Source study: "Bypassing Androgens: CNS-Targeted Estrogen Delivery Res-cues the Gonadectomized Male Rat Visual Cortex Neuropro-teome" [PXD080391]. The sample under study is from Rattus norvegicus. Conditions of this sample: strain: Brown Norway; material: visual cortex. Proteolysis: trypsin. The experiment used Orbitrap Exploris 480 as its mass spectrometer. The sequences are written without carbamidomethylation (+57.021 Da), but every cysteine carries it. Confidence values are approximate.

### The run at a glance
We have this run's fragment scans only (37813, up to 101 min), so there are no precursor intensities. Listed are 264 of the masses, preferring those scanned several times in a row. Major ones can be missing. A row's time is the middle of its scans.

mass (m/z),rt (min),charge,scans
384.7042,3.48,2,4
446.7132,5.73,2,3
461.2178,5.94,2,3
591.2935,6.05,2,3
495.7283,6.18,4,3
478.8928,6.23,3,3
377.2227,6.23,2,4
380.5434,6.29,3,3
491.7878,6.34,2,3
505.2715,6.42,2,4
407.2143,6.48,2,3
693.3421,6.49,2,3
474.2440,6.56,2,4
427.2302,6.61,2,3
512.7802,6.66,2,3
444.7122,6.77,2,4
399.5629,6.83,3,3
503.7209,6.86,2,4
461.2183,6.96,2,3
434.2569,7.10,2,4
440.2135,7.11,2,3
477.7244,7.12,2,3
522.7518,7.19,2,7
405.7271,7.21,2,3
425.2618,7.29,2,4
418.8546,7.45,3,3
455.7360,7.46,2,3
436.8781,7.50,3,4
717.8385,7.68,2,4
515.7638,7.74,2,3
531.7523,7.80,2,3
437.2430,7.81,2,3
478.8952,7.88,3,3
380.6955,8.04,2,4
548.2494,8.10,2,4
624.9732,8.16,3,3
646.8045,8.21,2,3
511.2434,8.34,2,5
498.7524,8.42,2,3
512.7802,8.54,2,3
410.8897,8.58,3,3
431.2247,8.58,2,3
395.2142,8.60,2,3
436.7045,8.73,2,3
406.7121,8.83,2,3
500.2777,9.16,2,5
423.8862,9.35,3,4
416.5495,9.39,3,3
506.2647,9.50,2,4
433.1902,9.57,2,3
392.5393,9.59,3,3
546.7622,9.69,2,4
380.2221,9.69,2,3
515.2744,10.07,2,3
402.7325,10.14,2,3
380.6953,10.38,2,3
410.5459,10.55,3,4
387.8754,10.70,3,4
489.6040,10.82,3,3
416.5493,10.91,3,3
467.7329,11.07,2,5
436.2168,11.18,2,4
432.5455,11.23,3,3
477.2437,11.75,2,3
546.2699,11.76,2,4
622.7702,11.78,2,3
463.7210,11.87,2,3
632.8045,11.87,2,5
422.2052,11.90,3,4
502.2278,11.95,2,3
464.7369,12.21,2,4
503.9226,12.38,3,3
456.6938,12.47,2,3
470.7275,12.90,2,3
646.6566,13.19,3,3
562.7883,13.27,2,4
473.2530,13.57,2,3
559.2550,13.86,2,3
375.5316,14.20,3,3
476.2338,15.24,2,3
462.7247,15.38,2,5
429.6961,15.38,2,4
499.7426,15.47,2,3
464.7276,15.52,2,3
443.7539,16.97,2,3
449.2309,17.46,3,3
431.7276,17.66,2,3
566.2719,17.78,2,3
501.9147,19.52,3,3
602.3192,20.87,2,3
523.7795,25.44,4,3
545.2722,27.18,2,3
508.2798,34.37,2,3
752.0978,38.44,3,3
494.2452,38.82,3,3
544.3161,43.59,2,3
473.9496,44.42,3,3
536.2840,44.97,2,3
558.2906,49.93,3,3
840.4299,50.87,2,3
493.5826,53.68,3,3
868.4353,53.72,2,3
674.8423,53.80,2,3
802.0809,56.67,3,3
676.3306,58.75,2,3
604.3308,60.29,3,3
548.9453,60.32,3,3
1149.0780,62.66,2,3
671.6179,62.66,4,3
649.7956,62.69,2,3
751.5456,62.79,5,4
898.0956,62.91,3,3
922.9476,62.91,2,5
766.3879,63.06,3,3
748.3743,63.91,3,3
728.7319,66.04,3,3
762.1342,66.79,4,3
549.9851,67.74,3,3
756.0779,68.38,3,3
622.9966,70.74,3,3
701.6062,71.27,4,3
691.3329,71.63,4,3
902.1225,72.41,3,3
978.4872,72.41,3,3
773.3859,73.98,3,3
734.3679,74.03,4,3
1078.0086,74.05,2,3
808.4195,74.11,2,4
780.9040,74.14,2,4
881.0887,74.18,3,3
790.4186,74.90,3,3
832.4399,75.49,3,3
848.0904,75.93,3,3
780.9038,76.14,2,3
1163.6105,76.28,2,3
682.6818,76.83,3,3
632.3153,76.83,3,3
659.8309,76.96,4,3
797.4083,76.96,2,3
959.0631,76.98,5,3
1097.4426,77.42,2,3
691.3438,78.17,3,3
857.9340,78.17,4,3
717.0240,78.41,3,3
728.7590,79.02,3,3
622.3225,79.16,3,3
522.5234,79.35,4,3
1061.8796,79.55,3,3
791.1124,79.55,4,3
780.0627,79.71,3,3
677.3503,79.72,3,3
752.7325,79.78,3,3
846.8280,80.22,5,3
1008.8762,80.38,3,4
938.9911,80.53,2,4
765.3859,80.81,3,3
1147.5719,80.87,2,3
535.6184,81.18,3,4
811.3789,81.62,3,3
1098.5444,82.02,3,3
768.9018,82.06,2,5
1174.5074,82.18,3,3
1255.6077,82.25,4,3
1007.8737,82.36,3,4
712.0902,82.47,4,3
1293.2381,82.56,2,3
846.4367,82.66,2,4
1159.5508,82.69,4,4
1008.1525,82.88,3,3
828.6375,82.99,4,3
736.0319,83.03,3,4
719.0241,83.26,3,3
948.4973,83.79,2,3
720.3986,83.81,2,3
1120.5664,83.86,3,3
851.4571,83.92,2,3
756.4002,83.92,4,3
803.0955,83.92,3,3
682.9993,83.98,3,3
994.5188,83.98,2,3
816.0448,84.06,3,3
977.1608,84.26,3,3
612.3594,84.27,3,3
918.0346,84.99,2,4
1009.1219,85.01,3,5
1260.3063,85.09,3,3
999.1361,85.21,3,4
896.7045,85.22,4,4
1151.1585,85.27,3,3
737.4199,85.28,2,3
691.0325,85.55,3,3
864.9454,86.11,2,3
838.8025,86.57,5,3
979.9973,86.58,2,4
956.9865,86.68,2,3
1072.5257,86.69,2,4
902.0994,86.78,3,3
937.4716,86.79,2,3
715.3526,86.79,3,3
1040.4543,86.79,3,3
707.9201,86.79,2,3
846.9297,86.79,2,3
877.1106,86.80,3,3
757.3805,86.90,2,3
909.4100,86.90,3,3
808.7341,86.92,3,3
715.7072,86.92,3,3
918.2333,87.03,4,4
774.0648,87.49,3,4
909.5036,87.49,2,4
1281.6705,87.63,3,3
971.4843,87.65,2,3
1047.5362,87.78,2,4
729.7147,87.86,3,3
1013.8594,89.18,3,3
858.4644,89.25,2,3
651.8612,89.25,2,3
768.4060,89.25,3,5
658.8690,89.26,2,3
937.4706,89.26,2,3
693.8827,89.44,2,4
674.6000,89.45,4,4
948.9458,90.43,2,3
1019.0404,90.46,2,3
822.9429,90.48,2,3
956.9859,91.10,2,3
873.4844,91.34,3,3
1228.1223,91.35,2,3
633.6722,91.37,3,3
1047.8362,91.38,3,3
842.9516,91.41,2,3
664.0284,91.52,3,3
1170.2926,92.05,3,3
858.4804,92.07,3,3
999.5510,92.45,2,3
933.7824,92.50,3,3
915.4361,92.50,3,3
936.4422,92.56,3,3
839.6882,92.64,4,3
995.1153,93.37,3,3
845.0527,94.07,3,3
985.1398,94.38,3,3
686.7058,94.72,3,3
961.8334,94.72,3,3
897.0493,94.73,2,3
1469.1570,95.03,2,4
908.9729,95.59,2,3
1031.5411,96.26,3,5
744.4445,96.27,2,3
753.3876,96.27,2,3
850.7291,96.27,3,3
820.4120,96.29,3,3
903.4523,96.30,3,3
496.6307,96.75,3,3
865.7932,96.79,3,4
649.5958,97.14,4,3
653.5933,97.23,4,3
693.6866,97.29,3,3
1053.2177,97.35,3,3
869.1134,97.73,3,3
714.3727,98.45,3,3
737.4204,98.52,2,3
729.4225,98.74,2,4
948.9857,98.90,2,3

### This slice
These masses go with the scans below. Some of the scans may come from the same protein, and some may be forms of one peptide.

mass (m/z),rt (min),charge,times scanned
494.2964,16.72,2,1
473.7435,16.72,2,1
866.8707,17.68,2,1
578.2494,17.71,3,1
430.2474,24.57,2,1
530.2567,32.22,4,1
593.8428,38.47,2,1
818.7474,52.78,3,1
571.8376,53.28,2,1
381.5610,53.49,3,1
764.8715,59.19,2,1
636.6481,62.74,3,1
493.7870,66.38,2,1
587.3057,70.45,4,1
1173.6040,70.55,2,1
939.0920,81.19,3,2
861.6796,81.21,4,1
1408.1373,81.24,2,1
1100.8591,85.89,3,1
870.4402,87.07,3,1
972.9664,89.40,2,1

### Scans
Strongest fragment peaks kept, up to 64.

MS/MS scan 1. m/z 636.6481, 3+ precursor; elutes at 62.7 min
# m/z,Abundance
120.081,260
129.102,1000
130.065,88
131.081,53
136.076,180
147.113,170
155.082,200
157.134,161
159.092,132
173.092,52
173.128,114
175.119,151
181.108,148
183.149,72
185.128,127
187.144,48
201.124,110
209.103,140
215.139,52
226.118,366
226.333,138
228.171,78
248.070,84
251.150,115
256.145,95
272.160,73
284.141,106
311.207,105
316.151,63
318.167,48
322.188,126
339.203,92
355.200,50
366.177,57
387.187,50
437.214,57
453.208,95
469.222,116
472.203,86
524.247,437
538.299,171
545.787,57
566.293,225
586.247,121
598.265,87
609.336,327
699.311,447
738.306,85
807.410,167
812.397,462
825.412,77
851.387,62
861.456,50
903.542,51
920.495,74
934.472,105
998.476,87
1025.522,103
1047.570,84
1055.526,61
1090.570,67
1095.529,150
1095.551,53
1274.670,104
Fragment assignments:
  175.119 y1 +R
  469.222 y3 +YM
  598.265 y4 +E
  699.311 y5 +T
  812.397 y6 +L
  998.476 y7 +W
  1095.529 y8 +P
  228.171 b2 +VK
  472.203 int PSSAE
  586.247 int PSSAEN
  136.076 imm Y
  159.092 imm W
Shortlist:
  VKPSSAENPWLTEYMR (secure, 99%)
Source protein: Centriole, cilia and spindle-associated protein (Ccsap, A0ABK0LGN9)

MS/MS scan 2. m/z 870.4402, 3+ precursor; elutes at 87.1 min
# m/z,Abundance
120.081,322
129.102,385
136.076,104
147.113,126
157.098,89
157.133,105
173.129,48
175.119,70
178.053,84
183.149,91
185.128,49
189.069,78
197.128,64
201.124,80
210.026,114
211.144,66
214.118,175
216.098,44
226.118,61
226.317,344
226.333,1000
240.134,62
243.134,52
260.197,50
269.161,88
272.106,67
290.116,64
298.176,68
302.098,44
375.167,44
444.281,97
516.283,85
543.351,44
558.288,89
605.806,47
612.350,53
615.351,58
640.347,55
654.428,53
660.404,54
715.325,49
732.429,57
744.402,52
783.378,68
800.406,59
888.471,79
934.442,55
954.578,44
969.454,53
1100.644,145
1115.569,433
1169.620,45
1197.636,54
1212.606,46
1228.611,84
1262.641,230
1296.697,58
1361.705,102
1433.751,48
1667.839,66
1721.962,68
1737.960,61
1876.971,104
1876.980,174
Fragment assignments:
  147.113 y1 +K
  660.404 y6
  1115.569 y10
  558.288 y10^2+
  1262.641 y11 +F
  1361.705 y12 +V
  1876.980 y17
  157.098 b2 +GV
  214.118 b3 +G
  715.325 b8-18
  129.102 a2
  272.106 int GMT-18
  290.116 int GMT
  298.176 int TVP
  302.098 int EDG
  516.283 int PISFA
  615.351 int PISFAV
  120.081 imm F
Shortlist:
  GVGMGMTVPISFAVFPNEDGSLQKK (probable, 90%)
Source protein: Heme-binding protein 1 (Hebp1, A0A9K3Y6Z3)

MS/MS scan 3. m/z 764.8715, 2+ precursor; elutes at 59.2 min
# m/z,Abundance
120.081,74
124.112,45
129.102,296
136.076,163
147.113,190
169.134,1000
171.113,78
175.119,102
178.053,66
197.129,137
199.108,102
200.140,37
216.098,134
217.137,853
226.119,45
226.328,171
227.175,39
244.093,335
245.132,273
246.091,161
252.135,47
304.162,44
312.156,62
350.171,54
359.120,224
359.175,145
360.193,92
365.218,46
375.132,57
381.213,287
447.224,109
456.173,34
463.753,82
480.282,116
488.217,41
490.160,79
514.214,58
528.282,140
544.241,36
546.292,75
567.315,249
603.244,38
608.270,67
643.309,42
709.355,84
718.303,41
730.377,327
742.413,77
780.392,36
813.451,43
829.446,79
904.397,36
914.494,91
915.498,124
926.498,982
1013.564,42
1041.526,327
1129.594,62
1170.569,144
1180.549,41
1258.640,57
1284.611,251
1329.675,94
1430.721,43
Fragment assignments:
  147.113 y1 +K
  381.213 y3 +YA
  480.282 y4 +V
  567.315 y5 +S
  730.377 y6 +Y
  829.446 y7 +V
  926.498 y8 +P
  463.753 y8^2+
  1041.526 y9 +D
  1170.569 y10 +E
  1284.611 y11 +N
  245.132 b2 +LM
  359.175 b3 +N
  488.217 b4 +E
  603.244 b5 +D
  129.102 y1-18
  200.140 y2-18
  217.137 a2
  169.134 int PV-28
  197.129 int PV
  216.098 int NE-28
  244.093 int NE
  246.091 int MN
  312.156 int DPV
  350.171 int VYS
  359.120 int NED
  360.193 int PVY
  375.132 int MNE
  447.224 int PVYS
  456.173 int NEDP
  490.160 int MNED
  546.292 int PVYSV
  709.355 int PVYSVY
  136.076 imm Y
Shortlist:
  LMNEDPVYSVYAK (secure, 99%)
Source protein: RCG55706 (Stam, A0A0G2K9W6)

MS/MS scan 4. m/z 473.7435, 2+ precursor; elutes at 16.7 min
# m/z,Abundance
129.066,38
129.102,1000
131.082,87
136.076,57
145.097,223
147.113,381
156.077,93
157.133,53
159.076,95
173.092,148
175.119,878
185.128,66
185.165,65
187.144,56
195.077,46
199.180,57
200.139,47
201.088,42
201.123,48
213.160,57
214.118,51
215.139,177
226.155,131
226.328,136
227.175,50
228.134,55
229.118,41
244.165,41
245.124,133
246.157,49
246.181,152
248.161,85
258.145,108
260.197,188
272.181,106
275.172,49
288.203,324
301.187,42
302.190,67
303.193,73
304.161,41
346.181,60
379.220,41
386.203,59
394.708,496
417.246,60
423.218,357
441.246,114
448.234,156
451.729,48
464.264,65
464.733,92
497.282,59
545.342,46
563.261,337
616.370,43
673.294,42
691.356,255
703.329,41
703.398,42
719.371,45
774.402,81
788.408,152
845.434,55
Fragment assignments:
  175.119 y1 +R
  288.203 y2 +L
  448.234 y3 +C
  563.261 y4 +D
  691.356 y5 +K
  346.181 y5^2+
  788.408 y6 +P
  394.708 y6^2+
  845.434 y7 +G
  423.218 y7^2+
  159.076 b2 +TG
  131.082 a2
  228.134 a3
  464.733 precursor-18^2+
  226.155 int PK
Shortlist:
  TGPKDCLR (secure, 99%)
Source protein: RCG55706 (Stam, A0A0G2K9W6)

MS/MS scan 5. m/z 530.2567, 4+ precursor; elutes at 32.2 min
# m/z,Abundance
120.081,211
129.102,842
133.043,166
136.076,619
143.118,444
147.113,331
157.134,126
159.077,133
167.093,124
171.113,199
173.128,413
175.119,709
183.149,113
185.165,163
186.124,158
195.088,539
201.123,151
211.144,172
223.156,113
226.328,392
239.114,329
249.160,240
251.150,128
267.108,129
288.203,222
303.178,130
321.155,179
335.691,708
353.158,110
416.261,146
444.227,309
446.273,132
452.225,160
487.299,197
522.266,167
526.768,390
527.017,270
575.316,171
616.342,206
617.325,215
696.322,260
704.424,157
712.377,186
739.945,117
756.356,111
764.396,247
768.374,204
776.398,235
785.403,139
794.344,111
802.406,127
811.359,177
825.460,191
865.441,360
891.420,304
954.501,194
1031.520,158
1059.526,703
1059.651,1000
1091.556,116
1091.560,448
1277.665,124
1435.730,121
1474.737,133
Fragment assignments:
  175.119 y1 +R
  288.203 y2 +L
  446.273 y4 +SA
  575.316 y5 +E
  712.377 y6 +H
  825.460 y7 +I
  954.501 y8 +E
  1091.560 y9 +H
  1277.665 y11 +SV
  1435.730 y13 +SA
  239.114 b2 +TH
  353.158 b3 +N
  452.225 b4 +V
  133.043 imm C(cam)
Shortlist:
  THNVCASASVHEIHESALR (secure, 99%)
Source protein: Centriole, cilia and spindle-associated protein (Ccsap, A0ABK0LGN9)

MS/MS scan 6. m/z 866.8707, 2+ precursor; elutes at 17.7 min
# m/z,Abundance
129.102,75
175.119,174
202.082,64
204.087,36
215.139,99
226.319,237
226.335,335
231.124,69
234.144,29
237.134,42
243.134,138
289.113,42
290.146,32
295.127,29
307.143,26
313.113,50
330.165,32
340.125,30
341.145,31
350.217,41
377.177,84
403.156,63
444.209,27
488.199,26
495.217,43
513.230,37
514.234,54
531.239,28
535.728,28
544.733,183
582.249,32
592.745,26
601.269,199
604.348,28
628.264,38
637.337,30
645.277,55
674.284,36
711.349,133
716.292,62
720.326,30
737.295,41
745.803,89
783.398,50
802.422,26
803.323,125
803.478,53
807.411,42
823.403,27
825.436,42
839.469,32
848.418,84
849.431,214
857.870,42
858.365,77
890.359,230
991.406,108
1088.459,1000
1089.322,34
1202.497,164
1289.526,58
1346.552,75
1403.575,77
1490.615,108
Fragment assignments:
  175.119 y1 +R
  290.146 y2 +D
  377.177 y3 +S
  514.234 y4 +H
  601.269 y5 +S
  716.292 y6 +D
  803.323 y7 +S
  890.359 y8 +S
  991.406 y9 +T
  1088.459 y10 +P
  544.733 y10^2+
  1202.497 y11 +N
  1289.526 y12 +S
  1346.552 y13 +G
  1403.575 y14 +G
  1490.615 y15 +S
  745.803 y15^2+
  243.134 b2 +LE
  330.165 b3 +S
  444.209 b5 +GG
  531.239 b6 +S
  645.277 b7 +N
  535.728 y10-18^2+
  592.745 y11-18^2+
  737.295 y15-17^2+
  513.230 b6-18
  215.139 a2
  857.870 precursor-18^2+
  858.365 precursor-17^2+
  202.082 int SN
  289.113 int SGGS
  340.125 int DSH
  488.199 int PTSSD
Shortlist:
  LESGGSNPTSSDSHSDR (secure, 99%)
Source protein: Protein phosphatase 1 regulatory subunit (Ppp1r12b, A6ICC9)

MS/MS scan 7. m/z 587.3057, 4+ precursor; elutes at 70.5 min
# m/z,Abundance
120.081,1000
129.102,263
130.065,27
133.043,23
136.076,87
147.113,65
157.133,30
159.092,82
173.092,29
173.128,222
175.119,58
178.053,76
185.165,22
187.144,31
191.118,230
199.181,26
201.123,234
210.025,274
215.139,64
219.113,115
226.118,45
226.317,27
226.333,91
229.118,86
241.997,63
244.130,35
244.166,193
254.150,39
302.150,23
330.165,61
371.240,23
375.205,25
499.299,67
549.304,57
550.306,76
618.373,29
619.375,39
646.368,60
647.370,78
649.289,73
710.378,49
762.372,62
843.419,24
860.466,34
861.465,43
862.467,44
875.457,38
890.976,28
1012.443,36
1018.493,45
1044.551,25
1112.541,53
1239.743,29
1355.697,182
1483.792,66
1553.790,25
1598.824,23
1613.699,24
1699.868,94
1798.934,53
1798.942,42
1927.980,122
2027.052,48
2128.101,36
Fragment assignments:
  147.113 y1 +K
  244.166 y2 +P
  375.205 y3 +M
  1044.551 y9
  1355.697 y12 +PVD
  1483.792 y13 +K
  1598.824 y14 +D
  1699.868 y15 +T
  1798.934 y16 +V
  1927.980 y17 +E
  2027.052 y18 +V
  2128.101 y19 +T
  219.113 b2 +FA
  129.102 y1-18
  890.976 y16-18^2+
  302.150 b3-18
  191.118 a2
  173.092 int AT
  173.128 int TV-28
  201.123 int TV
  229.118 int VE
  244.130 int DK
  330.165 int TVE
  120.081 imm F
Shortlist:
  FATVEVTDKPVDEALREAMPK (secure, 99%)
Source protein: Heme-binding protein 1 (Hebp1, A0A9K3Y6Z3)

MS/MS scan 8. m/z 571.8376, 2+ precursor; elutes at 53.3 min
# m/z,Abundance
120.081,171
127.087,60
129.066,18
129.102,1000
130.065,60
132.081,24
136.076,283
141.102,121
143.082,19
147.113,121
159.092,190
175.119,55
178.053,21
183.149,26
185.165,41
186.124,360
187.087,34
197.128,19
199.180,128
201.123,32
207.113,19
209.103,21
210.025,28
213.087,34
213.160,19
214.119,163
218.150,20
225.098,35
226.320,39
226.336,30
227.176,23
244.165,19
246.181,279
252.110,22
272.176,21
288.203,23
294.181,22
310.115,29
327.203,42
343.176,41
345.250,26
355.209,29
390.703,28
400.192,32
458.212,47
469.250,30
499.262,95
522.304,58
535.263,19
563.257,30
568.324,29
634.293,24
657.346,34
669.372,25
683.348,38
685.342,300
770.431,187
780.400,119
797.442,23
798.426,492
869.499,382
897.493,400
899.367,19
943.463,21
Fragment assignments:
  246.181 y2 +KV
  345.250 y3 +V
  400.192 b3 +RNE
  499.262 b4 +V
  685.342 b5 +W
  343.176 b5^2+
  798.426 b6 +L
  897.493 b7 +V
  657.346 a5
  770.431 a6
  869.499 a7
  159.092 imm W
Shortlist:
  RNEVWLVKV (secure, 99%)
Source protein: Heme-binding protein 1 (Hebp1, A0A9K3Y6Z3)

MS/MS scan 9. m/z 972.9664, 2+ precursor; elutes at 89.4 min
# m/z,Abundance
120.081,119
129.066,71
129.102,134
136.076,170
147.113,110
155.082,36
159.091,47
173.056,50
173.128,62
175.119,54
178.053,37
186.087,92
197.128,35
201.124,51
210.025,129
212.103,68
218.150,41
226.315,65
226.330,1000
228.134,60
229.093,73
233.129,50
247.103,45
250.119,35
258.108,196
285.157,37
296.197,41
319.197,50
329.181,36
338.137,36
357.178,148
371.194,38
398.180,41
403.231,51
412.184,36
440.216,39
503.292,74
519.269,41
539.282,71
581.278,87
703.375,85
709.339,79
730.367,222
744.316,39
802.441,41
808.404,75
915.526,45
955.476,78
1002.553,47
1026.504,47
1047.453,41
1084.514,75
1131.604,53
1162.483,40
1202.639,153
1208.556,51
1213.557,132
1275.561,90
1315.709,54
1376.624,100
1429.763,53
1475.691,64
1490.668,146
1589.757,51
Fragment assignments:
  147.113 y1 +K
  519.269 y3 +WW
  730.367 y5 +PN
  1047.453 y8 +DSD
  1162.483 y9 +D
  1275.561 y10 +L
  1475.691 y12 +TV
  129.066 b2 +AG
  258.108 b3 +E
  357.178 b4 +V
  129.102 y1-18
  329.181 a4
  159.091 imm W
Shortlist:
  AGEVITVLDDSDPNWWK (secure, 98%)
Source protein: RCG55706 (Stam, A0A0G2K9W6)

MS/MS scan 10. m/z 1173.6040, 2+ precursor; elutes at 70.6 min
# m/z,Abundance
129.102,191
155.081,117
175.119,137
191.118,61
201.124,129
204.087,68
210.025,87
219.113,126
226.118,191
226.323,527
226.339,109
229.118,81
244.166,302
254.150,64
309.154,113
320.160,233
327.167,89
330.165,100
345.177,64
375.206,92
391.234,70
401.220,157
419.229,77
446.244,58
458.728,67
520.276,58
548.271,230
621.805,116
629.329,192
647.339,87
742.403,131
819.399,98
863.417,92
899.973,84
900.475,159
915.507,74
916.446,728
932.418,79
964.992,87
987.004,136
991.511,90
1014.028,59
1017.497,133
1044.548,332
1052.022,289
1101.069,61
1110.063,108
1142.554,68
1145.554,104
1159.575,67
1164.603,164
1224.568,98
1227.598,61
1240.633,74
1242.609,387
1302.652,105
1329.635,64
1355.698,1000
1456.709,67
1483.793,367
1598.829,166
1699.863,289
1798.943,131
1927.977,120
The same neutral mass as scan 7, at another charge and at about the same time. Recurring here: scan 7's y3, y9, y12, y13, y14, y15, y16 and y17.
Fragment assignments:
  244.166 y2 +PK
  375.206 y3 +M
  446.244 y4 +A
  915.507 y8
  1044.548 y9 +E
  1159.575 y10 +D
  1355.698 y12 +PV
  1483.793 y13 +K
  742.403 y13^2+
  1598.829 y14 +D
  1699.863 y15 +T
  1798.943 y16 +V
  899.973 y16^2+
  1927.977 y17 +E
  1014.028 y18^2+ +V
  219.113 b2 +FA
  320.160 b3 +T
  419.229 b4 +V
  548.271 b5 +E
  647.339 b6 +V
  863.417 b8 +TD
  991.511 b9 +K
  1302.652 b12 +PVD
  1052.022 b19^2+
  129.102 y1-18
  1142.554 y10-17
  1240.633 y11-18
  401.220 b4-18
  629.329 b6-18
  191.118 a2
  391.234 a4
  520.276 a5
  1164.603 precursor-18^2+
  201.124 int TV
  229.118 int VE
  327.167 int TDK-18
  330.165 int TVE
  345.177 int TDK
  900.475 y16^2+ iso1
Shortlist:
  FATVEVTDKPVDEALREAMPK (secure, 99%)
Source protein: Heme-binding protein 1 (Hebp1, A0A9K3Y6Z3)

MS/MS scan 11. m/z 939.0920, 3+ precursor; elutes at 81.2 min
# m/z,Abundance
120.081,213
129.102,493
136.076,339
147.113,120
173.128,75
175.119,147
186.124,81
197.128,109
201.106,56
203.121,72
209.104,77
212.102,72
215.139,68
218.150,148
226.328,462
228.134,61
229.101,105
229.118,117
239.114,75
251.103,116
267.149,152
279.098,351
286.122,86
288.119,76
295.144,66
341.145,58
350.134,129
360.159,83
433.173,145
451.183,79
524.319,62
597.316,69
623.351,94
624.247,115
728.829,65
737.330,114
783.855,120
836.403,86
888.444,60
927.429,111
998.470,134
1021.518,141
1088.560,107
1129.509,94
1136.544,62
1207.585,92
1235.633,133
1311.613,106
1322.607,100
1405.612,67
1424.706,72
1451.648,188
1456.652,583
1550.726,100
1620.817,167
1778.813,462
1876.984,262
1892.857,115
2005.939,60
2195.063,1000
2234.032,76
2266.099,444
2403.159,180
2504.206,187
Fragment assignments:
  147.113 y1 +K
  218.150 y2 +A
  624.247 y5 +CMD
  737.330 y6 +L
  836.403 y7 +V
  1021.518 y9 +GK
  1136.544 y10 +D
  1207.585 y11 +A
  1322.607 y12 +D
  1451.648 y13 +E
  1550.726 y14 +V
  1778.813 y16 +PM
  1892.857 y17 +N
  2005.939 y18 +I
  2234.032 y20 +VE
  279.098 b2 +YD
  350.134 b3 +A
  451.183 b4 +T
  129.102 y1-18
  433.173 b4-18
  251.103 a2
  288.119 int DAT
  360.159 int MVE
  136.076 imm Y
Shortlist:
  YDATMVEINPMVEDADGKVLCMDAK (secure, 99%)
Source protein: Succinate--CoA ligase [ADP-forming] subunit beta, mitochondrial (Sucla2, F1LM47)
Further peaks fit a co-eluting peptide: SLITHAPNLENIELYWNSYNNRR/3 at m/z 939.81, with y1 175.119, b6 623.351, y17 2195.063, y18 2266.099, y19 2403.159, y20 2504.206

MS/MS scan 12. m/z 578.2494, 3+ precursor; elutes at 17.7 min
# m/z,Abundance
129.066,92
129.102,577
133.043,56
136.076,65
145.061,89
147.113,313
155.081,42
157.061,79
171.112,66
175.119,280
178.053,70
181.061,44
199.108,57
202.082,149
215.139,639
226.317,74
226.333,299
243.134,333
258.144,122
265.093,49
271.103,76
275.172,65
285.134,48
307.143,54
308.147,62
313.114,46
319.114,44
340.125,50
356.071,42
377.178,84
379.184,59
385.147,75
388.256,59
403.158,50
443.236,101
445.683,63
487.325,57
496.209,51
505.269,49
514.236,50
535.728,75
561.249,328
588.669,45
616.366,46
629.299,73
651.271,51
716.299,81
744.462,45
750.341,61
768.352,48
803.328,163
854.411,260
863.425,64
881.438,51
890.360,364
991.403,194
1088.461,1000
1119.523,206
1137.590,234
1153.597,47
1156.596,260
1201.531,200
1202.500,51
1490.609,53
The same neutral mass as scan 6, at another charge and at about the same time. The peaks in common include scan 6's y4, y6, y7, y8, y9, y10, y11 and y15.
Fragment assignments:
  175.119 y1 +R
  377.178 y3 +SD
  514.236 y4 +H
  716.299 y6 +DS
  803.328 y7 +S
  890.360 y8 +S
  445.683 y8^2+
  991.403 y9 +T
  496.209 y9^2+
  1088.461 y10 +P
  1202.500 y11 +N
  1490.609 y15
  243.134 b2 +LE
  535.728 y10-18^2+
  215.139 a2
  145.061 int SG
  171.112 int PT-28
  199.108 int PT
  202.082 int SN
  340.125 int DSH
Shortlist:
  LESGGSNPTSSDSHSDR (secure, 99%)
Source protein: Protein phosphatase 1 regulatory subunit (Ppp1r12b, A6ICC9)

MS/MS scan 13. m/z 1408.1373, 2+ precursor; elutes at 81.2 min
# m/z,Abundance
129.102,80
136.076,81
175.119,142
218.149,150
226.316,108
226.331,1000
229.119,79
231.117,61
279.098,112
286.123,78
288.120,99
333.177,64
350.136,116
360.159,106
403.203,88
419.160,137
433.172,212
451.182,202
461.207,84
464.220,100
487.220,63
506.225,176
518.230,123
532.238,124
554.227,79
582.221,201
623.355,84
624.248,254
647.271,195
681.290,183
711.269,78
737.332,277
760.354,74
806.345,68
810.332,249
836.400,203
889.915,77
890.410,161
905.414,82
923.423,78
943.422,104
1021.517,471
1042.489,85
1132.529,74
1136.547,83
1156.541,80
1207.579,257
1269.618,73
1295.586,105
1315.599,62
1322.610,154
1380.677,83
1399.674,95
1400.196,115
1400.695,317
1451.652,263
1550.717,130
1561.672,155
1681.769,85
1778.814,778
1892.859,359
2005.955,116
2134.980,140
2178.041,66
The same neutral mass as scan 11, in a different charge state and at about the same time. The peaks in common include scan 11's y10, y11, y12, y13, y14, y16, y17 and y18.
Fragment assignments:
  218.149 y2 +AK
  333.177 y3 +D
  464.220 y4 +M
  624.248 y5 +C
  737.332 y6 +L
  836.400 y7 +V
  1021.517 y9 +GK
  1136.547 y10 +D
  1207.579 y11 +A
  1322.610 y12 +D
  1451.652 y13 +E
  1550.717 y14 +V
  1681.769 y15 +M
  1778.814 y16 +P
  889.915 y16^2+
  1892.859 y17 +N
  2005.955 y18 +I
  2134.980 y19 +E
  279.098 b2 +YD
  350.136 b3 +A
  451.182 b4 +T
  582.221 b5 +M
  681.290 b6 +V
  810.332 b7 +E
  923.423 b8 +I
  129.102 y1-18
  433.172 b4-18
  905.414 b8-18
  554.227 a5
  229.119 int VE
  231.117 int MV
  288.120 int DAT
  360.159 int MVE
  403.203 int ATMV
  419.160 int DATM
  461.207 int TMVE
  136.076 imm Y
  890.410 y16^2+ iso1
Shortlist:
  YDATMVEINPMVEDADGKVLCMDAK (secure, 99%)
Source protein: Succinate--CoA ligase [ADP-forming] subunit beta, mitochondrial (Sucla2, F1LM47)

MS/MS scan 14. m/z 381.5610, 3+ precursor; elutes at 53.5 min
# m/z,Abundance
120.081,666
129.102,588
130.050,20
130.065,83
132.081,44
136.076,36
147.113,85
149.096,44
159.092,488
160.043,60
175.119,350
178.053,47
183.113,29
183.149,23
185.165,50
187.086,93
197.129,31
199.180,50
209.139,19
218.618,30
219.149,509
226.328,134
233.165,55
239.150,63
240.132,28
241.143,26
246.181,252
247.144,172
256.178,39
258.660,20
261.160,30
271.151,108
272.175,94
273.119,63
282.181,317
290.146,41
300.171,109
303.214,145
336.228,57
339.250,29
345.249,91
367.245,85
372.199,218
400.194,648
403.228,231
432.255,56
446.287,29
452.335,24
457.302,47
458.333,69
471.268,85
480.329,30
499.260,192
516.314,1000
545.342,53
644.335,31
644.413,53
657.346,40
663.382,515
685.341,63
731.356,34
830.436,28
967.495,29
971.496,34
The same neutral mass as scan 8, at another charge and at about the same time. Recurring here: scan 8's b3, b4, b5, y2 and y3.
Fragment assignments:
  246.181 y2 +KV
  345.249 y3 +V
  458.333 y4 +L
  644.413 y5 +W
  271.151 b2 +RN
  400.194 b3 +E
  499.260 b4 +V
  685.341 b5 +W
  372.199 a3
  471.268 a4
  657.346 a5
  159.092 imm W
Shortlist:
  RNEVWLVKV (secure, 99%)
Source protein: Heme-binding protein 1 (Hebp1, A0A9K3Y6Z3)

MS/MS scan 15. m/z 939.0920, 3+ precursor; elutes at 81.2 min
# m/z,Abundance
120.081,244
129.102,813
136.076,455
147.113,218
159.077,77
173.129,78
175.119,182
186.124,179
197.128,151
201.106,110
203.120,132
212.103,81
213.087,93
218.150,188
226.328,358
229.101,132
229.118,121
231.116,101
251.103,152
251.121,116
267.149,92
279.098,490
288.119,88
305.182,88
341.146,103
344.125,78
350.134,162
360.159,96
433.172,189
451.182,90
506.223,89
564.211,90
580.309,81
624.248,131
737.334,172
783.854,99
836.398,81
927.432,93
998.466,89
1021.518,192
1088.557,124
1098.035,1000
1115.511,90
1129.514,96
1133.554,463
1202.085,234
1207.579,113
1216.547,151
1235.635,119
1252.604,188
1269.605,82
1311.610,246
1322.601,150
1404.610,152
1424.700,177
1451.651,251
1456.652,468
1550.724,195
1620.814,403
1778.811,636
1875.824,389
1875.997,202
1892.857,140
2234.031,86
Same precursor as scan 11 and at about the same time. Shared peaks include that scan's y9, y11, y12, y13, y14, y16, y17 and y20.
Fragment assignments:
  147.113 y1 +K
  218.150 y2 +A
  624.248 y5 +CMD
  737.334 y6 +L
  836.398 y7 +V
  1021.518 y9 +GK
  1207.579 y11 +AD
  1322.601 y12 +D
  1451.651 y13 +E
  1550.724 y14 +V
  1778.811 y16 +PM
  1892.857 y17 +N
  2234.031 y20 +VEI
  279.098 b2 +YD
  350.134 b3 +A
  451.182 b4 +T
  129.102 y1-18
  1875.824 y17-17
  433.172 b4-18
  564.211 b5-18
  251.103 a2
  288.119 int DAT
  360.159 int MVE
  136.076 imm Y
Shortlist:
  YDATMVEINPMVEDADGKVLCMDAK (secure, 99%)
Source protein: Succinate--CoA ligase [ADP-forming] subunit beta, mitochondrial (Sucla2, F1LM47)

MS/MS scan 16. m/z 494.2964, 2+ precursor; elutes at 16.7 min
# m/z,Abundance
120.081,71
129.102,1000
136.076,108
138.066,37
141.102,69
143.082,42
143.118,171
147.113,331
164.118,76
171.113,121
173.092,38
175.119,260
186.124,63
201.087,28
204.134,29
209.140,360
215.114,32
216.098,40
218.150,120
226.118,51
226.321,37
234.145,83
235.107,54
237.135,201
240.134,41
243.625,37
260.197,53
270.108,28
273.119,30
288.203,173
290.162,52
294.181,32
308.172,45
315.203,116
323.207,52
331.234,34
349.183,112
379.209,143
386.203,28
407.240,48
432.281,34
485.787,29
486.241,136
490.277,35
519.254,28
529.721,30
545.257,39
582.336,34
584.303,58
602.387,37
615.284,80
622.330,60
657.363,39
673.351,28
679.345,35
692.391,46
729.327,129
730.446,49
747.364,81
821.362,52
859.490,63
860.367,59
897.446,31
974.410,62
Fragment assignments:
  147.113 y1 +K
  218.150 y2 +A
  331.234 y3 +L
  432.281 y4 +T
  602.387 y6 +AV
  730.446 y7 +Q
  859.490 y8 +E
  386.203 b3 +KEQ
  657.363 b6 +AVT
  129.102 y1-18
  240.134 b2-18
  485.787 precursor-17^2+
Shortlist:
  KEQAVTLAK (probable, 90%)
Source protein: Succinate--CoA ligase [ADP-forming] subunit beta, mitochondrial (Sucla2, F1LM47)
Further peaks fit a co-eluting peptide: HVAVTNMNEHSSR/3 at m/z 494.57, with y1 175.119, b2 237.135, b3 308.172, y3 349.183, b4 407.240, y4 486.241, y5 615.284, b6 622.330, y6 729.327, y7 860.367, y8 974.410

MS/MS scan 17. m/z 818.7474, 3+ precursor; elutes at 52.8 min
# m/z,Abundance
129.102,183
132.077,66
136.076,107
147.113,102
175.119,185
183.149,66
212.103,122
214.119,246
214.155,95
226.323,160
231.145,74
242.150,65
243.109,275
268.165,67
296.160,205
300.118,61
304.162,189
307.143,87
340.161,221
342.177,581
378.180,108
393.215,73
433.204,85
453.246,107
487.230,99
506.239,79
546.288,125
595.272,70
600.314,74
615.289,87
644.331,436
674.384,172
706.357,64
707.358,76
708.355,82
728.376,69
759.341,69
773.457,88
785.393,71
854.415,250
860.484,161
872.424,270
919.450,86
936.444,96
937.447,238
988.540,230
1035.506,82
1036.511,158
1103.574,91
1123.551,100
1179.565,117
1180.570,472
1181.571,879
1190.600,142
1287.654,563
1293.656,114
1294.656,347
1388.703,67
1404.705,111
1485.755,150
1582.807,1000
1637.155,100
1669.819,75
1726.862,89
Fragment assignments:
  175.119 y1 +R
  304.162 y2 +E
  433.204 y3 +E
  546.288 y4 +I
  674.384 y5 +K
  773.457 y6 +V
  860.484 y7 +S
  988.540 y8 +Q
  1103.574 y9 +D
  1190.600 y10 +S
  1287.654 y11 +P
  644.331 y11^2+
  1388.703 y12 +T
  1485.755 y13 +P
  1582.807 y14 +P
  1726.862 y16 +GS
  453.246 b4
  600.314 b5 +F
  728.376 b6 +Q
  785.393 b7 +G
  872.424 b8 +S
  919.450 y17-17^2+
  854.415 b8-18
  183.149 a2
  212.103 int PN
  243.109 int NQ
  296.160 int PPT
  300.118 int PSD
  340.161 int PNQ
  393.215 int PPTP
  487.230 int PNQF
  595.272 int PPTPSD
  615.289 int PNQFQ
Shortlist:
  IPNQFQGSPPTPSDQSVKIEER (secure, 99%)
Source protein: Heme-binding protein 1 (Hebp1, A0A9K3Y6Z3)
Further peaks fit a co-eluting peptide: VNQIGSVTESLQACK/2 at m/z 817.41, with y1 147.113, b2 214.119, y2 307.143, b3 342.177, y3 378.180, y4 506.239, y6 706.357, y8 936.444, y11 1179.565

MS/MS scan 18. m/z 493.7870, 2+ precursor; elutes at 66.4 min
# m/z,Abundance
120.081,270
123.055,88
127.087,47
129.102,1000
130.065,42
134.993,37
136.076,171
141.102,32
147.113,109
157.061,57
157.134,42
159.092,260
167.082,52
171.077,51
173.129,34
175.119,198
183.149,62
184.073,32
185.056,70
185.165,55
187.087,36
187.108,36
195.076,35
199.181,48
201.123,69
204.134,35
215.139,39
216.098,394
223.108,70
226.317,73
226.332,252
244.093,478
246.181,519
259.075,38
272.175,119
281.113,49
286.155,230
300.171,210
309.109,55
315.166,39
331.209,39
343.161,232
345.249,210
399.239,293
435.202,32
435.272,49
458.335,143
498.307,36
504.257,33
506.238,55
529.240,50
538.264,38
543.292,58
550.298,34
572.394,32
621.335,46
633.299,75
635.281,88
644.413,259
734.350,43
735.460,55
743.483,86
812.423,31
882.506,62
Compared with scan 8, the neutral mass is about 156.10 Da lighter. Recurring here: scan 8's y2 and y3. Moved by the same mass: scan 8's b3 to 244.093 (b2 here), b4 to 343.161 (b3 here), b5 to 529.240 (b4 here).
Fragment assignments:
  246.181 y2 +KV
  345.249 y3 +V
  458.335 y4 +L
  644.413 y5 +W
  743.483 y6 +V
  244.093 b2 +NE
  343.161 b3 +V
  529.240 b4 +W
  216.098 a2
  315.166 a3
  399.239 int VWL
  498.307 int VWLV
  159.092 imm W
Shortlist:
  NEVWLVKV (secure, 99%)
Source protein: Heme-binding protein 1 (Hebp1, A0A9K3Y6Z3)

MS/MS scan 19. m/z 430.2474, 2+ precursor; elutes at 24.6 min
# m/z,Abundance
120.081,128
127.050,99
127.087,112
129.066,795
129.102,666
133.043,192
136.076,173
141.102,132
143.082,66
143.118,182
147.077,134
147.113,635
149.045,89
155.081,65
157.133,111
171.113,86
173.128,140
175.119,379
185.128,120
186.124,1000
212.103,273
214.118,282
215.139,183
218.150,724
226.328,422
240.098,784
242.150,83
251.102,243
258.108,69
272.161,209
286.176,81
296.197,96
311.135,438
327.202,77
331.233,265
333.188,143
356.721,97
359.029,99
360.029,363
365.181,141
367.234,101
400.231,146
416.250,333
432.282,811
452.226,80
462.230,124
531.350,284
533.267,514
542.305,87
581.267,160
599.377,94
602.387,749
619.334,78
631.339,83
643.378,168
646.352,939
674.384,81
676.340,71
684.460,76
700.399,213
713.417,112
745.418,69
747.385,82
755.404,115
Against scan 16, this peptide measures about 128.10 Da lighter. Shared peaks include scan 16's y1, y2, y3, y4 and y6. Moved by the same mass: scan 16's b3 to 258.108 (b2 here).
Fragment assignments:
  147.113 y1 +K
  218.150 y2 +A
  331.233 y3 +L
  432.282 y4 +T
  531.350 y5 +V
  602.387 y6 +A
  258.108 b2 +EQ
  129.102 y1-18
  713.417 y7-17
  356.721 y7-18^2+
  240.098 b2-18
  311.135 b3-18
  272.161 int AVT
  286.176 int TLA
Shortlist:
  EQAVTLAK (secure, 99%)
Source protein: Succinate--CoA ligase [ADP-forming] subunit beta, mitochondrial (Sucla2, F1LM47)
Further peaks fit a co-eluting peptide: NVLAESAR/2 at m/z 430.24, with y1 175.119, b2 214.118, b3 327.202, y3 333.188, y4 462.230, y5 533.267, y6 646.352, y7 745.418

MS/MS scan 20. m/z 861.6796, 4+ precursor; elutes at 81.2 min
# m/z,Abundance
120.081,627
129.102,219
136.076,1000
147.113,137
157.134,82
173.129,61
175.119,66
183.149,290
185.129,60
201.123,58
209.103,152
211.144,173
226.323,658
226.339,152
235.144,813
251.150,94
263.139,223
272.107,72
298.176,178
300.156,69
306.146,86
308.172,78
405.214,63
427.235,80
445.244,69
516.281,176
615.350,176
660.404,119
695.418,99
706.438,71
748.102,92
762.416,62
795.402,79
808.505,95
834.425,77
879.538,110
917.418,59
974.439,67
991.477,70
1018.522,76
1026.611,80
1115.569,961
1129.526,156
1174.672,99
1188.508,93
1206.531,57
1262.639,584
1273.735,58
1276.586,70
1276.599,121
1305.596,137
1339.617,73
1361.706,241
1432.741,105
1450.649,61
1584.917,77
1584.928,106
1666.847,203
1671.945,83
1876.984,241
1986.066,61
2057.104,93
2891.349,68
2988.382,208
Relative to scan 2, this peptide measures about 834.39 Da heavier. Recurring here: that scan's y1, y6, y10, y11, y12 and y17. Moved by the same mass: scan 2's b2 to 991.477 (b10 here).
Fragment assignments:
  147.113 y1 +K
  660.404 y6
  1018.522 y9 +NED
  1115.569 y10 +P
  1262.639 y11 +F
  1361.706 y12 +V
  1432.741 y13 +A
  1666.847 y15 +SF
  1876.984 y17 +PI
  263.139 b2 +YV
  991.477 b10
  129.102 y1-18
  1450.649 b15-18
  235.144 a2
  173.129 int TV-28
  183.149 int PI-28
  201.123 int TV
  211.144 int PI
  298.176 int TVP
  306.146 int SFA
  405.214 int SFAV
  445.244 int PISF
  516.281 int PISFA
  615.350 int PISFAV
  120.081 imm F
  136.076 imm Y
Shortlist:
  YVGGTNDKGVGMGMTVPISFAVFPNEDGSLQKK (probable, 90%)
Source protein: Heme-binding protein 1 (Hebp1, A0A9K3Y6Z3)
Further peaks fit a co-eluting peptide: LHLQSTDYGNFLANEASPLTVSVIDDKLKEK/4 at m/z 862.20, with b2 251.150, b7 795.402, b10 1129.526, y10 1174.672, y11 1273.735, b11 1276.599, y14 1584.917, y15 1671.945, y18 1986.066, y19 2057.104

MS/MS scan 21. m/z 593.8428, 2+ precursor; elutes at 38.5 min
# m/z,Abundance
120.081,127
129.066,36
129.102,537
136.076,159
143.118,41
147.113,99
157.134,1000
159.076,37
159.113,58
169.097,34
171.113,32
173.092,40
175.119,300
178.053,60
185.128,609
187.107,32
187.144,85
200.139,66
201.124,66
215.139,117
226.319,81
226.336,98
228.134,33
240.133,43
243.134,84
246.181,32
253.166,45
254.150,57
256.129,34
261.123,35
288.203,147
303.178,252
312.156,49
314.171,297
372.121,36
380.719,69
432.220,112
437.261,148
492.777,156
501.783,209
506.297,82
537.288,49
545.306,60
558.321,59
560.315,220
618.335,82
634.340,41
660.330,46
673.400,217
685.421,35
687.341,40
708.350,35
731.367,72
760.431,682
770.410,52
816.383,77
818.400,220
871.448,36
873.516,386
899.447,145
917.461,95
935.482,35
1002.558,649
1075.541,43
Fragment assignments:
  175.119 y1 +R
  303.178 y2 +Q
  432.220 y3 +E
  560.315 y4 +K
  673.400 y5 +L
  760.431 y6 +S
  380.719 y6^2+
  873.516 y7 +L
  437.261 y7^2+
  1002.558 y8 +E
  501.783 y8^2+
  558.321 y9^2+ +I
  185.128 b2 +AI
  314.171 b3 +E
  492.777 y8-18^2+
  157.134 a2
  201.124 int LS
  215.139 int IE-28
  243.134 int IE
Shortlist:
  AIELSLKEQR (secure, 99%)
Source protein: RCG55706 (Stam, A0A0G2K9W6)
Further peaks fit a co-eluting peptide: LASVSADAEVAR/2 at m/z 594.81, with y5 545.306, y6 660.330, y7 731.367, y8 818.400, y11 1075.541

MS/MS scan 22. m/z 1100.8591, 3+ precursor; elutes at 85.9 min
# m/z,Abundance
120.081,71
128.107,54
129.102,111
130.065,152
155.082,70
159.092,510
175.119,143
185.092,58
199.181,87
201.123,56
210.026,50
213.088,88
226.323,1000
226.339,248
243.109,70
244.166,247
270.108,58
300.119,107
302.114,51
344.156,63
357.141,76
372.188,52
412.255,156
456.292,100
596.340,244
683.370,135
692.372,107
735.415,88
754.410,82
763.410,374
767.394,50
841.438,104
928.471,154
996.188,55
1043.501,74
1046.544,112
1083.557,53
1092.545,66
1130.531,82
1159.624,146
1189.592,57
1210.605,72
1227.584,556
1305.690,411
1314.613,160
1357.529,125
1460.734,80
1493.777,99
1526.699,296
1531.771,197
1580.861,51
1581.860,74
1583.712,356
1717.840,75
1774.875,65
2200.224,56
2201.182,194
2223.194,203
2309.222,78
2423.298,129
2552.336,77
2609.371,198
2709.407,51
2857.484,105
Fragment assignments:
  244.166 y2 +PK
  412.255 y4 +PA
  596.340 y6 +PS
  683.370 y7 +S
  754.410 y8 +A
  841.438 y9 +S
  928.471 y10 +S
  1043.501 y11 +D
  1130.531 y12 +S
  1227.584 y13 +P
  1314.613 y14 +S
  1526.699 y16 +PD
  1583.712 y17 +G
  692.372 b6
  763.410 b7 +A
  1046.544 b9 +PW
  1159.624 b10 +L
  1460.734 b12 +WD
  1531.771 b13 +A
  1717.840 b14 +W
  1774.875 b15 +G
  129.102 y1-18
  199.181 a2
  735.415 a7
  155.082 int GP
  185.092 int SP
  213.088 int PD
  270.108 int GPD
  300.119 int PDS
  302.114 int WD
  357.141 int GPDS
  159.092 imm W
Shortlist:
  LLEQAHAPWLWDAWGPDSPSDSSASPSPAPK (secure, 99%)
Source protein: Centriole, cilia and spindle-associated protein (Ccsap, A0ABK0LGN9)

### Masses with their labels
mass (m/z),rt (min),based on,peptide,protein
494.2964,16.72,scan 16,KEQAVTLAK,Sucla2
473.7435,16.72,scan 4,TGPKDCLR,Stam
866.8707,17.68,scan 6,LESGGSNPTSSDSHSDR,Ppp1r12b
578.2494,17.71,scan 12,LESGGSNPTSSDSHSDR,Ppp1r12b
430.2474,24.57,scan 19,EQAVTLAK,Sucla2
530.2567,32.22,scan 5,THNVCASASVHEIHESALR,Ccsap
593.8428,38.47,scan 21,AIELSLKEQR,Stam
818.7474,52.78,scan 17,IPNQFQGSPPTPSDQSVKIEER,Hebp1
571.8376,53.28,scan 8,RNEVWLVKV,Hebp1
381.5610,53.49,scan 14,RNEVWLVKV,Hebp1
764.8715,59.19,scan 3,LMNEDPVYSVYAK,Stam
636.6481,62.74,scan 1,VKPSSAENPWLTEYMR,Ccsap
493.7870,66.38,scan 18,NEVWLVKV,Hebp1
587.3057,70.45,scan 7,FATVEVTDKPVDEALREAMPK,Hebp1
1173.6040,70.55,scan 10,FATVEVTDKPVDEALREAMPK,Hebp1
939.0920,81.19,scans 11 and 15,YDATMVEINPMVEDADGKVLCMDAK,Sucla2
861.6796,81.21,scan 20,YVGGTNDKGVGMGMTVPISFAVFPNEDGSLQKK,Hebp1
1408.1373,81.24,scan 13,YDATMVEINPMVEDADGKVLCMDAK,Sucla2
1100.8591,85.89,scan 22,LLEQAHAPWLWDAWGPDSPSDSSASPSPAPK,Ccsap
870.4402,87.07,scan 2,GVGMGMTVPISFAVFPNEDGSLQKK,Hebp1
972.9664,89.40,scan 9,AGEVITVLDDSDPNWWK,Stam

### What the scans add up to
- Scans 1, 5 and 22: 3 peptides of Centriole, cilia and spindle-associated protein (Ccsap, A0ABK0LGN9). These scans cover residues 134-164, 278-296 and 326-341 of its 347 residues.
- Scans 2, 7, 8, 10, 14, 17, 18 and 20: 6 peptides of Heme-binding protein 1 (Hebp1, A0A9K3Y6Z3). These scans cover residues 41-61, 65-97, 104-125 and 182-190 of its 190 residues.
- Scans 3, 4, 9 and 21: 4 peptides of RCG55706 (Stam, A0A0G2K9W6). These scans cover residues 41-48, 179-188, 233-249 and 376-388 of its 547 residues.
- Scans 11, 13, 15, 16 and 19: 3 peptides of Succinate--CoA ligase [ADP-forming] subunit beta, mitochondrial (Sucla2, F1LM47). These scans cover residues 201-209 and 235-259 of its 448 residues.